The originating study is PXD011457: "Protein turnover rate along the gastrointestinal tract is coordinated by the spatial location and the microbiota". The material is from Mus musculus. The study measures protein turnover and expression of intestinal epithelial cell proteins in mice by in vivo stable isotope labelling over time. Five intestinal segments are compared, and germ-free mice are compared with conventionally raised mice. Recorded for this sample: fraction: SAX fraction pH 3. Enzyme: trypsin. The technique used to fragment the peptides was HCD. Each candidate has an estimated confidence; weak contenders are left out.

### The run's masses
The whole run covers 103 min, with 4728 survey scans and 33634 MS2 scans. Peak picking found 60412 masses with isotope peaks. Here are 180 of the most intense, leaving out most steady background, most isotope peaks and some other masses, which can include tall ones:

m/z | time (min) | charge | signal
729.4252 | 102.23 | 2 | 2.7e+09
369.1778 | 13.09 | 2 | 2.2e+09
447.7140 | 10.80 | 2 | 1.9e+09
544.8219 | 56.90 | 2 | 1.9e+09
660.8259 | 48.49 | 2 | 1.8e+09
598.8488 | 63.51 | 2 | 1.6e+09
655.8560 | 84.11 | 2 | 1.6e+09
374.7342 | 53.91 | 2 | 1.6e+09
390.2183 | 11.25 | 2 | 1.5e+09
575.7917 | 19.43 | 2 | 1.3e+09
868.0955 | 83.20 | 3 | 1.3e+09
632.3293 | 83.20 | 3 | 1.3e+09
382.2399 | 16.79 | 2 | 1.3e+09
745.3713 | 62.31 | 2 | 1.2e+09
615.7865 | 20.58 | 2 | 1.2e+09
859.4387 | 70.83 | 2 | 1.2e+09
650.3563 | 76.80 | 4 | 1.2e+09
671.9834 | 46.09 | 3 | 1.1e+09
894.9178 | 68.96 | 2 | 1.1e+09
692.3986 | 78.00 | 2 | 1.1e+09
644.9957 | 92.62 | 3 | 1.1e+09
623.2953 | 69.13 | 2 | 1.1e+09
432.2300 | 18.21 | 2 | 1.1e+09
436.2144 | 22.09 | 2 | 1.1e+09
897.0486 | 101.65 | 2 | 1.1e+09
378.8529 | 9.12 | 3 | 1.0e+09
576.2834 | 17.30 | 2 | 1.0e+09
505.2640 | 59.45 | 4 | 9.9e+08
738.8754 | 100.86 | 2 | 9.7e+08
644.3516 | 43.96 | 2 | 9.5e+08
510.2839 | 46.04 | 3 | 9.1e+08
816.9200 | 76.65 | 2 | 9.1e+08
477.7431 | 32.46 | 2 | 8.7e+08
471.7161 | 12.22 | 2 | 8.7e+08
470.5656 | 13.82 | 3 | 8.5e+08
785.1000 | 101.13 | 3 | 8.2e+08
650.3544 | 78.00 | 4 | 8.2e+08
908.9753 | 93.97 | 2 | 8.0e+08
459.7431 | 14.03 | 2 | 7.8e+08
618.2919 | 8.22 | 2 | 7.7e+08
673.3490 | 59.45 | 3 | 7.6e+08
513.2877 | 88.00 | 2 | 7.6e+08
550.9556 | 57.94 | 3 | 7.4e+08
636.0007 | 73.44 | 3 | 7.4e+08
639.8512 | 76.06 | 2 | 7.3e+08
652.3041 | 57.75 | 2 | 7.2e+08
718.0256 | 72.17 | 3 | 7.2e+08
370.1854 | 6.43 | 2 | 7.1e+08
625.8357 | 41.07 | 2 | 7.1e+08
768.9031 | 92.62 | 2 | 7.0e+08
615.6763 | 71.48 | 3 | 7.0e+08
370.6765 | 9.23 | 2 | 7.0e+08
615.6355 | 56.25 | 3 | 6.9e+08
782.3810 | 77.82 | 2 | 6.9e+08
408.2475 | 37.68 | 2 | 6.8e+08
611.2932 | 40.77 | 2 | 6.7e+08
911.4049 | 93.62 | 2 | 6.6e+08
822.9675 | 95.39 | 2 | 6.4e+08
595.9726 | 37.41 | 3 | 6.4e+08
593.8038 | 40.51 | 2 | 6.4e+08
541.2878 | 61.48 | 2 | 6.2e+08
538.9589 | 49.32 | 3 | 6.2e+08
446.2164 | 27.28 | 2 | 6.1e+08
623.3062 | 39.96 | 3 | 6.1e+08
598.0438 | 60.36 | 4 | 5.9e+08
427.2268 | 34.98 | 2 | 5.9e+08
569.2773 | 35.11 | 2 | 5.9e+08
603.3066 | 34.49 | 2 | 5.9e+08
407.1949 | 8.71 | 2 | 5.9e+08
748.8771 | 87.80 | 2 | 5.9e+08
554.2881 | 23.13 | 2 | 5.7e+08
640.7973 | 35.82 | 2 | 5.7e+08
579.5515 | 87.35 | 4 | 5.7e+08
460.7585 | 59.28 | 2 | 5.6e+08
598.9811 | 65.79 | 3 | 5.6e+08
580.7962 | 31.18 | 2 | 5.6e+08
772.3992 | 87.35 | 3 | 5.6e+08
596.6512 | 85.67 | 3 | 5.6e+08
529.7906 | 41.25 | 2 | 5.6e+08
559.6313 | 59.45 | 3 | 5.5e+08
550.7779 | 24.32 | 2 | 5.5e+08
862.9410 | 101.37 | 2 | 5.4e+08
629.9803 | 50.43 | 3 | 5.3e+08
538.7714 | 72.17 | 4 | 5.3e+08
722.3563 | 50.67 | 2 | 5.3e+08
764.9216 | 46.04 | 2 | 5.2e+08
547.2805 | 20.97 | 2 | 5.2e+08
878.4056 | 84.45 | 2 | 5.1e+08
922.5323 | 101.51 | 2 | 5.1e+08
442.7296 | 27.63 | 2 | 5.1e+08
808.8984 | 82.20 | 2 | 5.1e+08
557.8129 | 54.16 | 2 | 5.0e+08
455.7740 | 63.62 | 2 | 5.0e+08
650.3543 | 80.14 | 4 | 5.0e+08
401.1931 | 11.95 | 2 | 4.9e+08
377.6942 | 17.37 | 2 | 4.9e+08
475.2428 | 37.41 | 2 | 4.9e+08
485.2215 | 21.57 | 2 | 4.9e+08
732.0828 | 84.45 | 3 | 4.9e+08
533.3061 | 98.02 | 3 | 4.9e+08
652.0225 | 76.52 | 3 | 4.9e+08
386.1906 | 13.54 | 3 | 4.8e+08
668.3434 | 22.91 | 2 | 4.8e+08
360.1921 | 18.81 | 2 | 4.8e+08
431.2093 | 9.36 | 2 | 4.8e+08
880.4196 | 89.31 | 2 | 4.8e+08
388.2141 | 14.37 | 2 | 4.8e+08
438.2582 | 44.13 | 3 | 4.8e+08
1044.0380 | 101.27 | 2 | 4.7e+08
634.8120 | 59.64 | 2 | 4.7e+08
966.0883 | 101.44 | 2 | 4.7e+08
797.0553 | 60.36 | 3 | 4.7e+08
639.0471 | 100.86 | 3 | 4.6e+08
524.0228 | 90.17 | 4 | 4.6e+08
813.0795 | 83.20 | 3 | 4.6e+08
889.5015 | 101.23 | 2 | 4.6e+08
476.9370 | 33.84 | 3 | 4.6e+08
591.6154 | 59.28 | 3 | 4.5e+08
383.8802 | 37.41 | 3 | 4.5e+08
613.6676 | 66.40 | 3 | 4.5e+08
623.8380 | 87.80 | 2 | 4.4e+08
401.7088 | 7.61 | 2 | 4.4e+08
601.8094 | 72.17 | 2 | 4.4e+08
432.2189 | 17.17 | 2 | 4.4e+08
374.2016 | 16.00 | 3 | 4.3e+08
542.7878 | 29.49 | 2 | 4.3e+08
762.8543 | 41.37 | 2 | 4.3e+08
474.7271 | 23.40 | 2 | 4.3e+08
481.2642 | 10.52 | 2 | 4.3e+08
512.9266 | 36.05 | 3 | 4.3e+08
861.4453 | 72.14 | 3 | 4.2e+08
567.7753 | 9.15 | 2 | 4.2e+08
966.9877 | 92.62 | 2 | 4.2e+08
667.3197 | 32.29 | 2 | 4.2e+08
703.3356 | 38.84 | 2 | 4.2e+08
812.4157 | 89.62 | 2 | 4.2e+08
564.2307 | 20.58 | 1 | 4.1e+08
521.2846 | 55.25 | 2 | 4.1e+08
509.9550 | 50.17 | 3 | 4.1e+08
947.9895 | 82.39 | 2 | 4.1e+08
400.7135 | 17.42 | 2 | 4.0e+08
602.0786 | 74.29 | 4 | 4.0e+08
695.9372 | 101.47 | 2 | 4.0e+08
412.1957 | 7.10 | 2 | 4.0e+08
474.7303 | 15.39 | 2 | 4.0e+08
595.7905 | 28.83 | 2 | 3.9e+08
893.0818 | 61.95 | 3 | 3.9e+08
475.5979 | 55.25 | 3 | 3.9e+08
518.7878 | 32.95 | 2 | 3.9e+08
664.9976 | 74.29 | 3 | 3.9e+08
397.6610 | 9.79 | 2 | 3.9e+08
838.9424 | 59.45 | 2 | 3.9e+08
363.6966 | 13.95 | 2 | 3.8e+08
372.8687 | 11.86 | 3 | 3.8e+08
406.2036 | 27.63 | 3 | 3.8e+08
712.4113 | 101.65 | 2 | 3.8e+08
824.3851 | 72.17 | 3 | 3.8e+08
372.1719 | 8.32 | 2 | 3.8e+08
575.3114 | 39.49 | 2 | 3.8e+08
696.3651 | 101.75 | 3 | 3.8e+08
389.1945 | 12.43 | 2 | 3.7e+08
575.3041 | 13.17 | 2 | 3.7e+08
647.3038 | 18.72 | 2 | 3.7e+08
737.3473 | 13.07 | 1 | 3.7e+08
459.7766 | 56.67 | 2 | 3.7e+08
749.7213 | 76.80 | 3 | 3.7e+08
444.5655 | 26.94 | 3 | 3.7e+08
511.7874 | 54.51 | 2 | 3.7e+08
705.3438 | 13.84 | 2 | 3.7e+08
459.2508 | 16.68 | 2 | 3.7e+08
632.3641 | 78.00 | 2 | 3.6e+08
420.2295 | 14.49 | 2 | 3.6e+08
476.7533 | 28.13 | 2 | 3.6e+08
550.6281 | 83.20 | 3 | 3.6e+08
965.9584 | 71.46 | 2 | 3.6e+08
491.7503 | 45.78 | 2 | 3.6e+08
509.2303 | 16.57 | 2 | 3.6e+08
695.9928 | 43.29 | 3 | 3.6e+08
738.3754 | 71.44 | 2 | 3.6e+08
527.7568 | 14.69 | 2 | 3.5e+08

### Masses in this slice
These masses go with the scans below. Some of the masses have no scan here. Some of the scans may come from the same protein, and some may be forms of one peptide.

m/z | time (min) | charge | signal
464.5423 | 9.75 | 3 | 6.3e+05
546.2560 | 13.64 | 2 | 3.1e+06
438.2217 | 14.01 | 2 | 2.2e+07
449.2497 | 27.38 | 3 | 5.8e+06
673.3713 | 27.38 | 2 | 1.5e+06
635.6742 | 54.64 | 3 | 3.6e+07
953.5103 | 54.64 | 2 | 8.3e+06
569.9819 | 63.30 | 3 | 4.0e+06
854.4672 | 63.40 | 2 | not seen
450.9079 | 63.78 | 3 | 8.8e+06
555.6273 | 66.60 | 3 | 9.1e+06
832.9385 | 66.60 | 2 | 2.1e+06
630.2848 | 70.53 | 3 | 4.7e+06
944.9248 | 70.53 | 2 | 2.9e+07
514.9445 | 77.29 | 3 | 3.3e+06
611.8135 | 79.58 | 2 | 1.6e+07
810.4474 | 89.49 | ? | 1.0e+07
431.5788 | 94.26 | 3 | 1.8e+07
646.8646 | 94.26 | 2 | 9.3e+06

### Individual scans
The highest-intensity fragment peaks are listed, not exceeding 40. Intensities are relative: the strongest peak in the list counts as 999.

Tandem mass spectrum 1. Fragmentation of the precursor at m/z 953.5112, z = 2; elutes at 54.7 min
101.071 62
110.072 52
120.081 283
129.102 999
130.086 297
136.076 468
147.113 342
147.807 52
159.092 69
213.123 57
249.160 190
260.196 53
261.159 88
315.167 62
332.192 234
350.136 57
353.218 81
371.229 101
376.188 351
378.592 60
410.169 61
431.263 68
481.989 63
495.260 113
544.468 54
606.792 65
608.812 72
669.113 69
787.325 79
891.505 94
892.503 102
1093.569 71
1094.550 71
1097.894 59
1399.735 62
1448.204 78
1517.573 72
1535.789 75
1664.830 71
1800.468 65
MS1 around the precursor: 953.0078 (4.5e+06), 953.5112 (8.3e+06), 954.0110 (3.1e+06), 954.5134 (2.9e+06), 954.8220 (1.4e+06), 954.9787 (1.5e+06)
Identified fragments:
147.113	y1 +K
260.196	y2 +I
891.505	y7
1093.569	y9 +SD
371.229	b3 +KLE
129.102	y1-H2O
130.086	y1-NH3
495.260	y8-NH3²⁺
353.218	b3-H2O
101.071	imm(Q)
120.081	imm(F)
892.503	y7+i
Shortlist:
* KLEAELQSDAREFQIK as its M+1 isotope | good
Source protein: N-myc-interactor (Nmi, O35309)

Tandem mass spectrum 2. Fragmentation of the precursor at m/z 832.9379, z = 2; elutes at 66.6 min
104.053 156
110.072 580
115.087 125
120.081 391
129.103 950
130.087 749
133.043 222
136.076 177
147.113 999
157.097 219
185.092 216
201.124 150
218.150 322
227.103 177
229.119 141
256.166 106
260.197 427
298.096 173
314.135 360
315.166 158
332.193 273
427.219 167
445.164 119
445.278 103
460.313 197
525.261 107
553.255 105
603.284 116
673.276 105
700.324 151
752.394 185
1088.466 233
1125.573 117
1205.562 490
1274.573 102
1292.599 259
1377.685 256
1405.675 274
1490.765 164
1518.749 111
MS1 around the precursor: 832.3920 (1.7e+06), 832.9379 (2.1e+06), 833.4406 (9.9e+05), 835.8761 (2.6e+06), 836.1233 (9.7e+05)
Identified fragments:
147.113	y1 +K
260.197	y2 +L
460.313	y4 +SL
1125.573	y9
185.092	b2 +SP
314.135	b3 +E
427.219	b4 +L
1205.562	b10
603.284	b10²⁺
1292.599	b11 +S
1405.675	b12 +L
1518.749	b13 +L
129.103	y1-H2O
130.087	y1-NH3
1274.573	b11-H2O
157.097	a2
1377.685	a12
1490.765	a13
201.124	internal SL
227.103	internal PE
133.043	imm(C(cam))
136.076	imm(Y)
Shortlist:
* SPELLARYC[Carbamidomethyl]DSLLK | firm
Source protein: Cullin-1 (Cul1, Q9WTX6)
Another precursor seems to contribute: AALC[Carbamidomethyl]HFC[Carbamidomethyl]IDMLNAK, charge 2, m/z 832.39; its peaks: y2 218.150, b3 256.166, y3 332.193, y4 445.278, b5 553.255, b6 700.324, b9 1088.466

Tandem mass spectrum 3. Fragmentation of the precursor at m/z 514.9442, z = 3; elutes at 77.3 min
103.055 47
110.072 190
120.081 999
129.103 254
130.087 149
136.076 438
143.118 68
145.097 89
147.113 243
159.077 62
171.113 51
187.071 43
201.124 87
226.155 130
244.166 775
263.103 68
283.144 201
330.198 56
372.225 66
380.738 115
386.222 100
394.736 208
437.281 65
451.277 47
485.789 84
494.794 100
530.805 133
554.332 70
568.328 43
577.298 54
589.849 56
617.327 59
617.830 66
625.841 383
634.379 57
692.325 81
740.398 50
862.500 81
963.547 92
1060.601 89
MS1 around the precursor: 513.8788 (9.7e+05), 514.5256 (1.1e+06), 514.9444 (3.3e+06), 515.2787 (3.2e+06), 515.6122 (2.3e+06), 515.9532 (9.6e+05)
Identified fragments:
147.113	y1 +K
862.500	y7
963.547	y8 +T
1060.601	y9 +P
530.805	y9²⁺
129.103	y1-H2O
130.087	y1-NH3
283.144	a2
120.081	imm(F)
136.076	imm(Y)
Shortlist:
* FYTAPTAIRMLMK | good
Source protein: Acetyl-coenzyme A synthetase, cytoplasmic (Acss2, Q9QXG4)

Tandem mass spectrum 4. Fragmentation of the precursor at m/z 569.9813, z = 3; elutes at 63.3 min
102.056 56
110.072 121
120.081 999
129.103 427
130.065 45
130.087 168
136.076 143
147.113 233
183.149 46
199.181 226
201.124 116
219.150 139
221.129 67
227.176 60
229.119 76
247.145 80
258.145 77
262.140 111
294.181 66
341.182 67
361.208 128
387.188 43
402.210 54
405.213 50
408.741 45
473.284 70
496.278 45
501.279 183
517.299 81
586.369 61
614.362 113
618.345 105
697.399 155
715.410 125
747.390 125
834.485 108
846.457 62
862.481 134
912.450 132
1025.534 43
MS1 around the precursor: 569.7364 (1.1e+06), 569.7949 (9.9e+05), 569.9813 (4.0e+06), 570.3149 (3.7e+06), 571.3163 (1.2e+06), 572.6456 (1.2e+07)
Identified fragments:
147.113	y1 +K
262.140	y2 +D
361.208	y3 +V
517.299	y5 +GV
618.345	y6 +T
747.390	y7 +E
846.457	y8 +V
402.210	b4
501.279	b5 +V
614.362	b6 +I
715.410	b7 +T
862.481	b8 +F
129.103	y1-H2O
130.087	y1-NH3
697.399	b7-H2O
473.284	a5
586.369	a6
834.485	a8
201.124	internal VE-CO
219.150	internal FV-CO
229.119	internal VE
247.145	internal FV
258.145	internal SAV
387.188	internal VETG
102.056	imm(E)
120.081	imm(F)
Shortlist:
* SRSAVITFVETGVVDK | firm
Source protein: N-myc-interactor (Nmi, O35309)

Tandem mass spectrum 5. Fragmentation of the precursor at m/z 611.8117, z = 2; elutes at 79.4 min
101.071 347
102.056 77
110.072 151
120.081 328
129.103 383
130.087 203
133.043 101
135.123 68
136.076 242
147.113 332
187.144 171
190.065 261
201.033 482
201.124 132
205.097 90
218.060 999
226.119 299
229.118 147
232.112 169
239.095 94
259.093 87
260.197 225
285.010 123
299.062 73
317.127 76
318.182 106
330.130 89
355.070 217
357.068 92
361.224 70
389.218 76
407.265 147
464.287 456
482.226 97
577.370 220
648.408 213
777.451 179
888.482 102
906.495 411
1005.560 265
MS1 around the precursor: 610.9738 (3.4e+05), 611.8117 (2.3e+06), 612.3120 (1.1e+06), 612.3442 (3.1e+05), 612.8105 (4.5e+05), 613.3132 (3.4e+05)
Identified fragments:
147.113	y1 +K
260.197	y2 +L
407.265	y3 +F
464.287	y4 +G
577.370	y5 +L
648.408	y6 +A
777.451	y7 +E
906.495	y8 +E
1005.560	y9 +V
218.060	b2 +GC[Carbamidomethyl]
317.127	b3 +V
129.103	y1-H2O
130.087	y1-NH3
888.482	y8-H2O
190.065	a2
201.124	internal VE-CO
205.097	internal GF
229.118	internal VE
259.093	internal EE
318.182	internal LGF
330.130	internal EEA
389.218	internal ALGF
102.056	imm(E)
120.081	imm(F)
133.043	imm(C(cam))
Shortlist:
* GC[Carbamidomethyl]VEEALGFLK | firm
Source protein: Interferon induced protein with tetratricopeptide repeats 1B like 2 (Ifit1bl2, Q3U687)

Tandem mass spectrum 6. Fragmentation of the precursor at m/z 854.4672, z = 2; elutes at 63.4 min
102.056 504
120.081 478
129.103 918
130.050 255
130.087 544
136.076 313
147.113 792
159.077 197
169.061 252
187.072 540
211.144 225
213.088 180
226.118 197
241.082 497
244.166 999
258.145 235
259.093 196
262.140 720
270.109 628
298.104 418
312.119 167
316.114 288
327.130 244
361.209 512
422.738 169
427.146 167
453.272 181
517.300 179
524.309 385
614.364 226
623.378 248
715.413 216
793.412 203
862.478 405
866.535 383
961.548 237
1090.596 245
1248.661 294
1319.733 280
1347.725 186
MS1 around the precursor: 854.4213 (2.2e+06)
The same neutral mass as scan 4, in a different charge state and at about the same time. The peaks in common include scan 4's b6, b7, b8, y1, y2, y3 and y5.
Identified fragments:
147.113	y1 +K
262.140	y2 +D
361.209	y3 +V
517.300	y5 +GV
614.364	b6
715.413	b7 +T
862.478	b8 +F
961.548	b9 +V
1090.596	b10 +E
1248.661	b12 +TG
1347.725	b13 +V
129.103	y1-H2O
130.087	y1-NH3
422.738	b8-H2O²⁺
1319.733	a13
258.145	internal SAV
102.056	imm(E)
120.081	imm(F)
Shortlist:
* SRSAVITFVETGVVDK | firm
Source protein: N-myc-interactor (Nmi, O35309)

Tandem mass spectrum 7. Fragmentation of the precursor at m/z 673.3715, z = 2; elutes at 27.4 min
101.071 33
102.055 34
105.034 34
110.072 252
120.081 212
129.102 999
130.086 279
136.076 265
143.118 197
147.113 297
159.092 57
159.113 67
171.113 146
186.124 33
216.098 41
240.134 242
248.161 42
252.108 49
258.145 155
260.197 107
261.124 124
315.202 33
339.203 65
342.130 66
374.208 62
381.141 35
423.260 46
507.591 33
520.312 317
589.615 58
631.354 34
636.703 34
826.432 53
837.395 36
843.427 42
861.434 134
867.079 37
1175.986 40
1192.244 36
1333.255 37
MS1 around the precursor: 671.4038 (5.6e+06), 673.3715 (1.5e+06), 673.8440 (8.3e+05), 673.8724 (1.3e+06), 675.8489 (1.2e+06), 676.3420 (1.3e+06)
Identified fragments:
147.113	y1 +K
260.197	y2 +L
423.260	y3 +Y
520.312	y4 +P
861.434	y7 +PED
171.113	b2 +AV
258.145	b3 +S
826.432	b8
129.102	y1-H2O
130.086	y1-NH3
843.427	y7-H2O
240.134	b3-H2O
339.203	b4-H2O
143.118	a2
261.124	internal PY
315.202	internal SVK
342.130	internal PED
374.208	internal PYL
102.055	imm(E)
136.076	imm(Y)
Shortlist:
* AVSVKPEDPYLK | firm
Source protein: Interferon induced protein with tetratricopeptide repeats 1B like 2 (Ifit1bl2, Q3U687)

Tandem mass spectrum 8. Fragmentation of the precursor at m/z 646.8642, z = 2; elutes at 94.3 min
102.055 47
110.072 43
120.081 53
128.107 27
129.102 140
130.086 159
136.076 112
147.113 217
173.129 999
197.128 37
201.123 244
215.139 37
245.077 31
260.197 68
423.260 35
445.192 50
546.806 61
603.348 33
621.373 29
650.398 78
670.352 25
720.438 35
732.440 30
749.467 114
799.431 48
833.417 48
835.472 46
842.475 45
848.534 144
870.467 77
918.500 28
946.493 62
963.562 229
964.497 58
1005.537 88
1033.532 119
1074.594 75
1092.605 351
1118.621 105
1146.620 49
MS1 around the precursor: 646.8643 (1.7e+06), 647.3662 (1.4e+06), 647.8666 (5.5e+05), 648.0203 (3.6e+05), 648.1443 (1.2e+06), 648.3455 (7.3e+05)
Identified fragments:
147.113	y1 +K
260.197	y2 +L
423.260	y3 +Y
650.398	y5 +RA
749.467	y6 +V
848.534	y7 +V
963.562	y8 +D
1092.605	y9 +E
546.806	y9²⁺
603.348	y10²⁺ +L
201.123	b2 +SL
445.192	b4 +ED
799.431	b7 +VVR
870.467	b8 +A
1033.532	b9 +Y
1146.620	b10 +L
129.102	y1-H2O
130.086	y1-NH3
732.440	y6-NH3
1074.594	y9-H2O
173.129	a2
842.475	a8
1005.537	a9
1118.621	a10
245.077	internal ED
102.055	imm(E)
136.076	imm(Y)
Shortlist:
* SLEDVVRAYLK | firm
Source protein: Eukaryotic translation initiation factor 3 subunit A (Eif3a, P23116)

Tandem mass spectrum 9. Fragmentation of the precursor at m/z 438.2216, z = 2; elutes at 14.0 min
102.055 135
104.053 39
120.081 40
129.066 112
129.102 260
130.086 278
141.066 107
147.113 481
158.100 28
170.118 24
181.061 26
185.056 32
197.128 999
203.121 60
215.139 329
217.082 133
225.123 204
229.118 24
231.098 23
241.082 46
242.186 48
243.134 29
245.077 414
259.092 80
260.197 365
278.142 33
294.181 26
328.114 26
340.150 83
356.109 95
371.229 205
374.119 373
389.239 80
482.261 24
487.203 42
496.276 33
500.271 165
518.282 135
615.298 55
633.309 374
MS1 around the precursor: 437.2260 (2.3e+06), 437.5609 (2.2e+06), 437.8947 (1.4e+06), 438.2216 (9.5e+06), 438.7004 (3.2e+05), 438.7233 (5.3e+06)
Identified fragments:
147.113	y1 +K
260.197	y2 +I
389.239	y3 +E
518.282	y4 +E
633.309	y5 +D
243.134	b2 +EL
487.203	b4 +DE
129.102	y1-H2O
130.086	y1-NH3
242.186	y2-H2O
371.229	y3-H2O
500.271	y4-H2O
615.298	y5-H2O
225.123	b2-H2O
340.150	b3-H2O
102.055	a1
215.139	a2
217.082	internal DE-CO
229.118	internal LD
231.098	internal EE-CO
241.082	internal EE-H2O
245.077	internal DE
259.092	internal EE
356.109	internal DEE-H2O
374.119	internal DEE
Shortlist:
* ELDEEIK | good
Source protein: N-myc-interactor (Nmi, O35309)

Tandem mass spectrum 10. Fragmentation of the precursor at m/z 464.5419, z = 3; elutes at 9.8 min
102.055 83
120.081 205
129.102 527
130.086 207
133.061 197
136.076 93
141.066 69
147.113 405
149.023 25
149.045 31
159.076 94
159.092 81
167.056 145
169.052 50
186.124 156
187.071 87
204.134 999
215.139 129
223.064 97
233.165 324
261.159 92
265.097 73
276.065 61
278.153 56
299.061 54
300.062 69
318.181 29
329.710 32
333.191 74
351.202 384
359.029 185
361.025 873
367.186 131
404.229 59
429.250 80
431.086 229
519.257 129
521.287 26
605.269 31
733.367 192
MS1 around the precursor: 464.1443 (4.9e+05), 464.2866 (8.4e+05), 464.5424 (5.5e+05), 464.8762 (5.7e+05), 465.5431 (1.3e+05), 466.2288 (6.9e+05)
Identified fragments:
147.113	y1 +K
278.153	y2 +M
521.287	y4 +RS
733.367	y6 +PD
367.186	y6²⁺
129.102	y1-H2O
130.086	y1-NH3
215.139	a2
102.055	imm(E)
Shortlist:
* LEGEDDPDRSMK | good
Source protein: Chromogranin-A (Chga, P26339)

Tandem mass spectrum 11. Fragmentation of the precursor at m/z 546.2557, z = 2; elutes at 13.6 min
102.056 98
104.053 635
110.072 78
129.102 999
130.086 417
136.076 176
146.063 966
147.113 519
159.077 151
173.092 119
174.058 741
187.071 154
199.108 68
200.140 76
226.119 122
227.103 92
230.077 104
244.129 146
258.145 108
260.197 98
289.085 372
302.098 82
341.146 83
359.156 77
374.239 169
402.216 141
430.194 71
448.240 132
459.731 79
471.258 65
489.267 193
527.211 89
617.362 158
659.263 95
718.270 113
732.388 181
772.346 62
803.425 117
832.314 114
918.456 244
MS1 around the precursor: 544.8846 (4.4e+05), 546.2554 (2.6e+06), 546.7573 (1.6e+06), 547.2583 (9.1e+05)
Identified fragments:
147.113	y1 +K
260.197	y2 +I
374.239	y3 +N
489.267	y4 +D
617.362	y5 +K
732.388	y6 +D
803.425	y7 +A
402.216	y7²⁺
918.456	y8 +D
459.731	y8²⁺
174.058	b1 +[Acetyl]-M
289.085	b2 +D
718.270	b6
832.314	b7 +N
129.102	y1-H2O
130.086	y1-NH3
471.258	y4-H2O
146.063	a1
159.077	internal DA-CO
187.071	internal DA
230.077	internal DN
244.129	internal DK
302.098	internal DAD
359.156	internal DKD
430.194	internal DADK
104.053	imm(M)
Shortlist:
* [Acetyl]-MDADKDNIK | firm
Source protein: N-myc-interactor (Nmi, O35309)

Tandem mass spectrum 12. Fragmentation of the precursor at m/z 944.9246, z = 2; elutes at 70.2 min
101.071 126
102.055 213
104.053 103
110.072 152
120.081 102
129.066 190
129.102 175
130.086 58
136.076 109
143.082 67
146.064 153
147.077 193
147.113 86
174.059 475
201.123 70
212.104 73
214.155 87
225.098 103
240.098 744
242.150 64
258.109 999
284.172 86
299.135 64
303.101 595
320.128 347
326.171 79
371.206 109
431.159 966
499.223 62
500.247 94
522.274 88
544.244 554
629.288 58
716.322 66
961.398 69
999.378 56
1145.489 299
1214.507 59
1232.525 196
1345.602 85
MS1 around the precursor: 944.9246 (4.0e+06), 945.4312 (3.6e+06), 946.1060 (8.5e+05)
Identified fragments:
147.113	y1 +K
284.172	y2 +H
371.206	y3 +S
500.247	y4 +E
629.288	y5 +E
716.322	y6 +S
961.398	y8 +NM
1145.489	y10 +PS
1232.525	y11 +S
1345.602	y12 +L
174.059	b1 +[Acetyl]-M
303.101	b2 +E
431.159	b3 +Q
544.244	b4 +L
129.102	y1-H2O
130.086	y1-NH3
1214.507	y11-H2O
146.064	a1
201.123	internal LS
214.155	internal QL-CO
225.098	internal SH
240.098	internal EQ-H2O
242.150	internal QL
258.109	internal EQ
299.135	internal PSN
101.071	imm(Q)
102.055	imm(E)
104.053	imm(M)
110.072	imm(H)
Shortlist:
* [Acetyl]-MEQLLSPSNMSEESHK | firm
Source protein: Interferon induced protein with tetratricopeptide repeats 1B like 2 (Ifit1bl2, Q3U687)

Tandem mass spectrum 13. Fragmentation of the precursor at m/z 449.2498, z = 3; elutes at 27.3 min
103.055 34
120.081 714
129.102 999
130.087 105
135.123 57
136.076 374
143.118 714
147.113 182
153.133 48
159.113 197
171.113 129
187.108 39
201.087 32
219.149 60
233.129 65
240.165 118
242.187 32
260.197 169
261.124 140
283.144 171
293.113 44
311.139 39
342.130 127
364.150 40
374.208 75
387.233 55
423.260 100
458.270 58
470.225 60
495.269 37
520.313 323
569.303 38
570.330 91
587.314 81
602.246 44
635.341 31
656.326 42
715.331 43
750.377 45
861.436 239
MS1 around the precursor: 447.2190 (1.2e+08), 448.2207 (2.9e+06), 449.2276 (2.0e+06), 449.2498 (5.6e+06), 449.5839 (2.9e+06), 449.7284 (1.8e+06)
Same neutral mass as scan 7, at another charge and at about the same time. The peaks in common include scan 7's b2, y1, y2, y3, y4 and y7.
Identified fragments:
147.113	y1 +K
260.197	y2 +L
423.260	y3 +Y
520.313	y4 +P
635.341	y5 +D
861.436	y7 +PE
495.269	y8²⁺ +K
171.113	b2 +AV
129.102	y1-H2O
130.087	y1-NH3
242.187	y2-H2O
143.118	a2
159.113	internal VS-CO
187.108	internal VS
233.129	internal PY-CO
261.124	internal PY
342.130	internal PED
374.208	internal PYL
470.225	internal KPED
602.246	internal PEDPY
715.331	internal PEDPYL
136.076	imm(Y)
Shortlist:
* AVSVKPEDPYLK | firm
Source protein: Interferon induced protein with tetratricopeptide repeats 1B like 2 (Ifit1bl2, Q3U687)

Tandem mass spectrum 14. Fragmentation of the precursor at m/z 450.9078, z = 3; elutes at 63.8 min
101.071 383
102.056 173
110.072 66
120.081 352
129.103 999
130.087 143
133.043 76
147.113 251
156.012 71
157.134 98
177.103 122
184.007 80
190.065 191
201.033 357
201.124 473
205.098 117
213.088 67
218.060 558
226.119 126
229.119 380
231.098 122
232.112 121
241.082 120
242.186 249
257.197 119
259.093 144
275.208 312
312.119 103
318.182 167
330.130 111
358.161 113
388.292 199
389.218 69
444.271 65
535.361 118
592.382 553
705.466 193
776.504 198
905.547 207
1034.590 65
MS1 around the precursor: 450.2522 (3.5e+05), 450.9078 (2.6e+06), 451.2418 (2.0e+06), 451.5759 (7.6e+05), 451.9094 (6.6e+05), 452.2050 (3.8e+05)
Relative to scan 5, this peptide measures about 128.09 Da heavier. Recurring here: scan 5's b2 and y1. Moved by the same mass: that scan's y2 to 388.292 (y3 here), y3 to 535.361 (y4 here), y4 to 592.382 (y5 here), y5 to 705.466 (y6 here), y6 to 776.504 (y7 here).
Identified fragments:
147.113	y1 +K
275.208	y2 +K
388.292	y3 +L
535.361	y4 +F
592.382	y5 +G
705.466	y6 +L
776.504	y7 +A
905.547	y8 +E
1034.590	y9 +E
218.060	b2 +GC[Carbamidomethyl]
129.103	y1-H2O
130.087	y1-NH3
257.197	y2-H2O
444.271	y8-H2O²⁺
190.065	a2
177.103	internal GF-CO
201.124	internal VE-CO
205.098	internal GF
229.119	internal VE
231.098	internal EE-CO
241.082	internal EE-H2O
242.186	internal LK
259.093	internal EE
312.119	internal EEA-H2O
318.182	internal LGF
330.130	internal EEA
358.161	internal VEE
389.218	internal ALGF
102.056	imm(E)
120.081	imm(F)
133.043	imm(C(cam))
Shortlist:
* GC[Carbamidomethyl]VEEALGFLKK | firm
Source protein: Interferon induced protein with tetratricopeptide repeats 1B like 2 (Ifit1bl2, Q3U687)

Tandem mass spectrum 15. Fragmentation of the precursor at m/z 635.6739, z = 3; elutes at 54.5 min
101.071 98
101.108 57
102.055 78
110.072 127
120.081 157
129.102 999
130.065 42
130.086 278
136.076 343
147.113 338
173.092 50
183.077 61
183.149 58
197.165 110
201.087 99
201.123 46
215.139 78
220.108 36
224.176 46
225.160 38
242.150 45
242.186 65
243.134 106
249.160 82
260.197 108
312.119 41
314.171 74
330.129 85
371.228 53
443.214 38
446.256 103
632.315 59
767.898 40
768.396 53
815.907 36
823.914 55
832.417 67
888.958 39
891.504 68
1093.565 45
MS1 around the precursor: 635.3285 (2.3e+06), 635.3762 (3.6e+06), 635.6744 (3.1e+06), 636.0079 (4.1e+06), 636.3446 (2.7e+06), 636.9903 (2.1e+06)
Identified fragments:
147.113	y1 +K
260.197	y2 +I
891.504	y7
446.256	y7²⁺
1093.565	y9 +SD
767.898	y13²⁺
832.417	y14²⁺ +E
888.958	y15²⁺ +L
242.186	b2 +KL
371.228	b3 +E
129.102	y1-H2O
130.086	y1-NH3
224.176	b2-H2O
225.160	b2-NH3
101.108	a1
312.119	internal EAE-H2O
314.171	internal LEA
330.129	internal EAE
443.214	internal LEAE
101.071	imm(Q)
102.055	imm(E)
120.081	imm(F)
768.396	y13²⁺+i
Shortlist:
* KLEAELQSDAREFQIK | good
Source protein: N-myc-interactor (Nmi, O35309)

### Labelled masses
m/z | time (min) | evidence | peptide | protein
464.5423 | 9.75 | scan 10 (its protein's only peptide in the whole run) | LEGEDDPDRSMK | Chga (rests on one peptide)
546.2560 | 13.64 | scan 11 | [Acetyl]-MDADKDNIK | Nmi
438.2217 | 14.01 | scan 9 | ELDEEIK | Nmi
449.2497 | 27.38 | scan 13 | AVSVKPEDPYLK | Ifit1bl2
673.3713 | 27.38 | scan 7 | AVSVKPEDPYLK | Ifit1bl2
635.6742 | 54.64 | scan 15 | KLEAELQSDAREFQIK | Nmi
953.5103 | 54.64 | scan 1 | KLEAELQSDAREFQIK as its M+1 isotope | Nmi
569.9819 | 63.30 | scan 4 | SRSAVITFVETGVVDK | Nmi
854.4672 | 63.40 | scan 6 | SRSAVITFVETGVVDK | Nmi
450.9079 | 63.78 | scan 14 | GC[Carbamidomethyl]VEEALGFLKK | Ifit1bl2
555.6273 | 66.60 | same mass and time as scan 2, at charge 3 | SPELLARYC[Carbamidomethyl]DSLLK | Cul1
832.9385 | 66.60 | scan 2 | SPELLARYC[Carbamidomethyl]DSLLK | Cul1
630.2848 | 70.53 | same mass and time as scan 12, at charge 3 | [Acetyl]-MEQLLSPSNMSEESHK | Ifit1bl2
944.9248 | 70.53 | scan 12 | [Acetyl]-MEQLLSPSNMSEESHK | Ifit1bl2
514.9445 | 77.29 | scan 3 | FYTAPTAIRMLMK | Acss2
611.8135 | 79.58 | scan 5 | GC[Carbamidomethyl]VEEALGFLK | Ifit1bl2
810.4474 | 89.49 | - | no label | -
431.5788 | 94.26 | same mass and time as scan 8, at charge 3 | SLEDVVRAYLK | Eif3a
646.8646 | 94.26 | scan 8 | SLEDVVRAYLK | Eif3a

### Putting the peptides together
- Scans 1, 4, 6, 9, 11 and 15: 4 peptides of N-myc-interactor (Nmi, O35309). These scans cover residues 1-9, 40-62 and 201-216 of its 314 residues.
- Scans 5, 7, 12, 13 and 14: 4 peptides of Interferon induced protein with tetratricopeptide repeats 1B like 2 (Ifit1bl2, Q3U687). These scans cover residues 1-16, 207-218 and 263-274 of its 466 residues.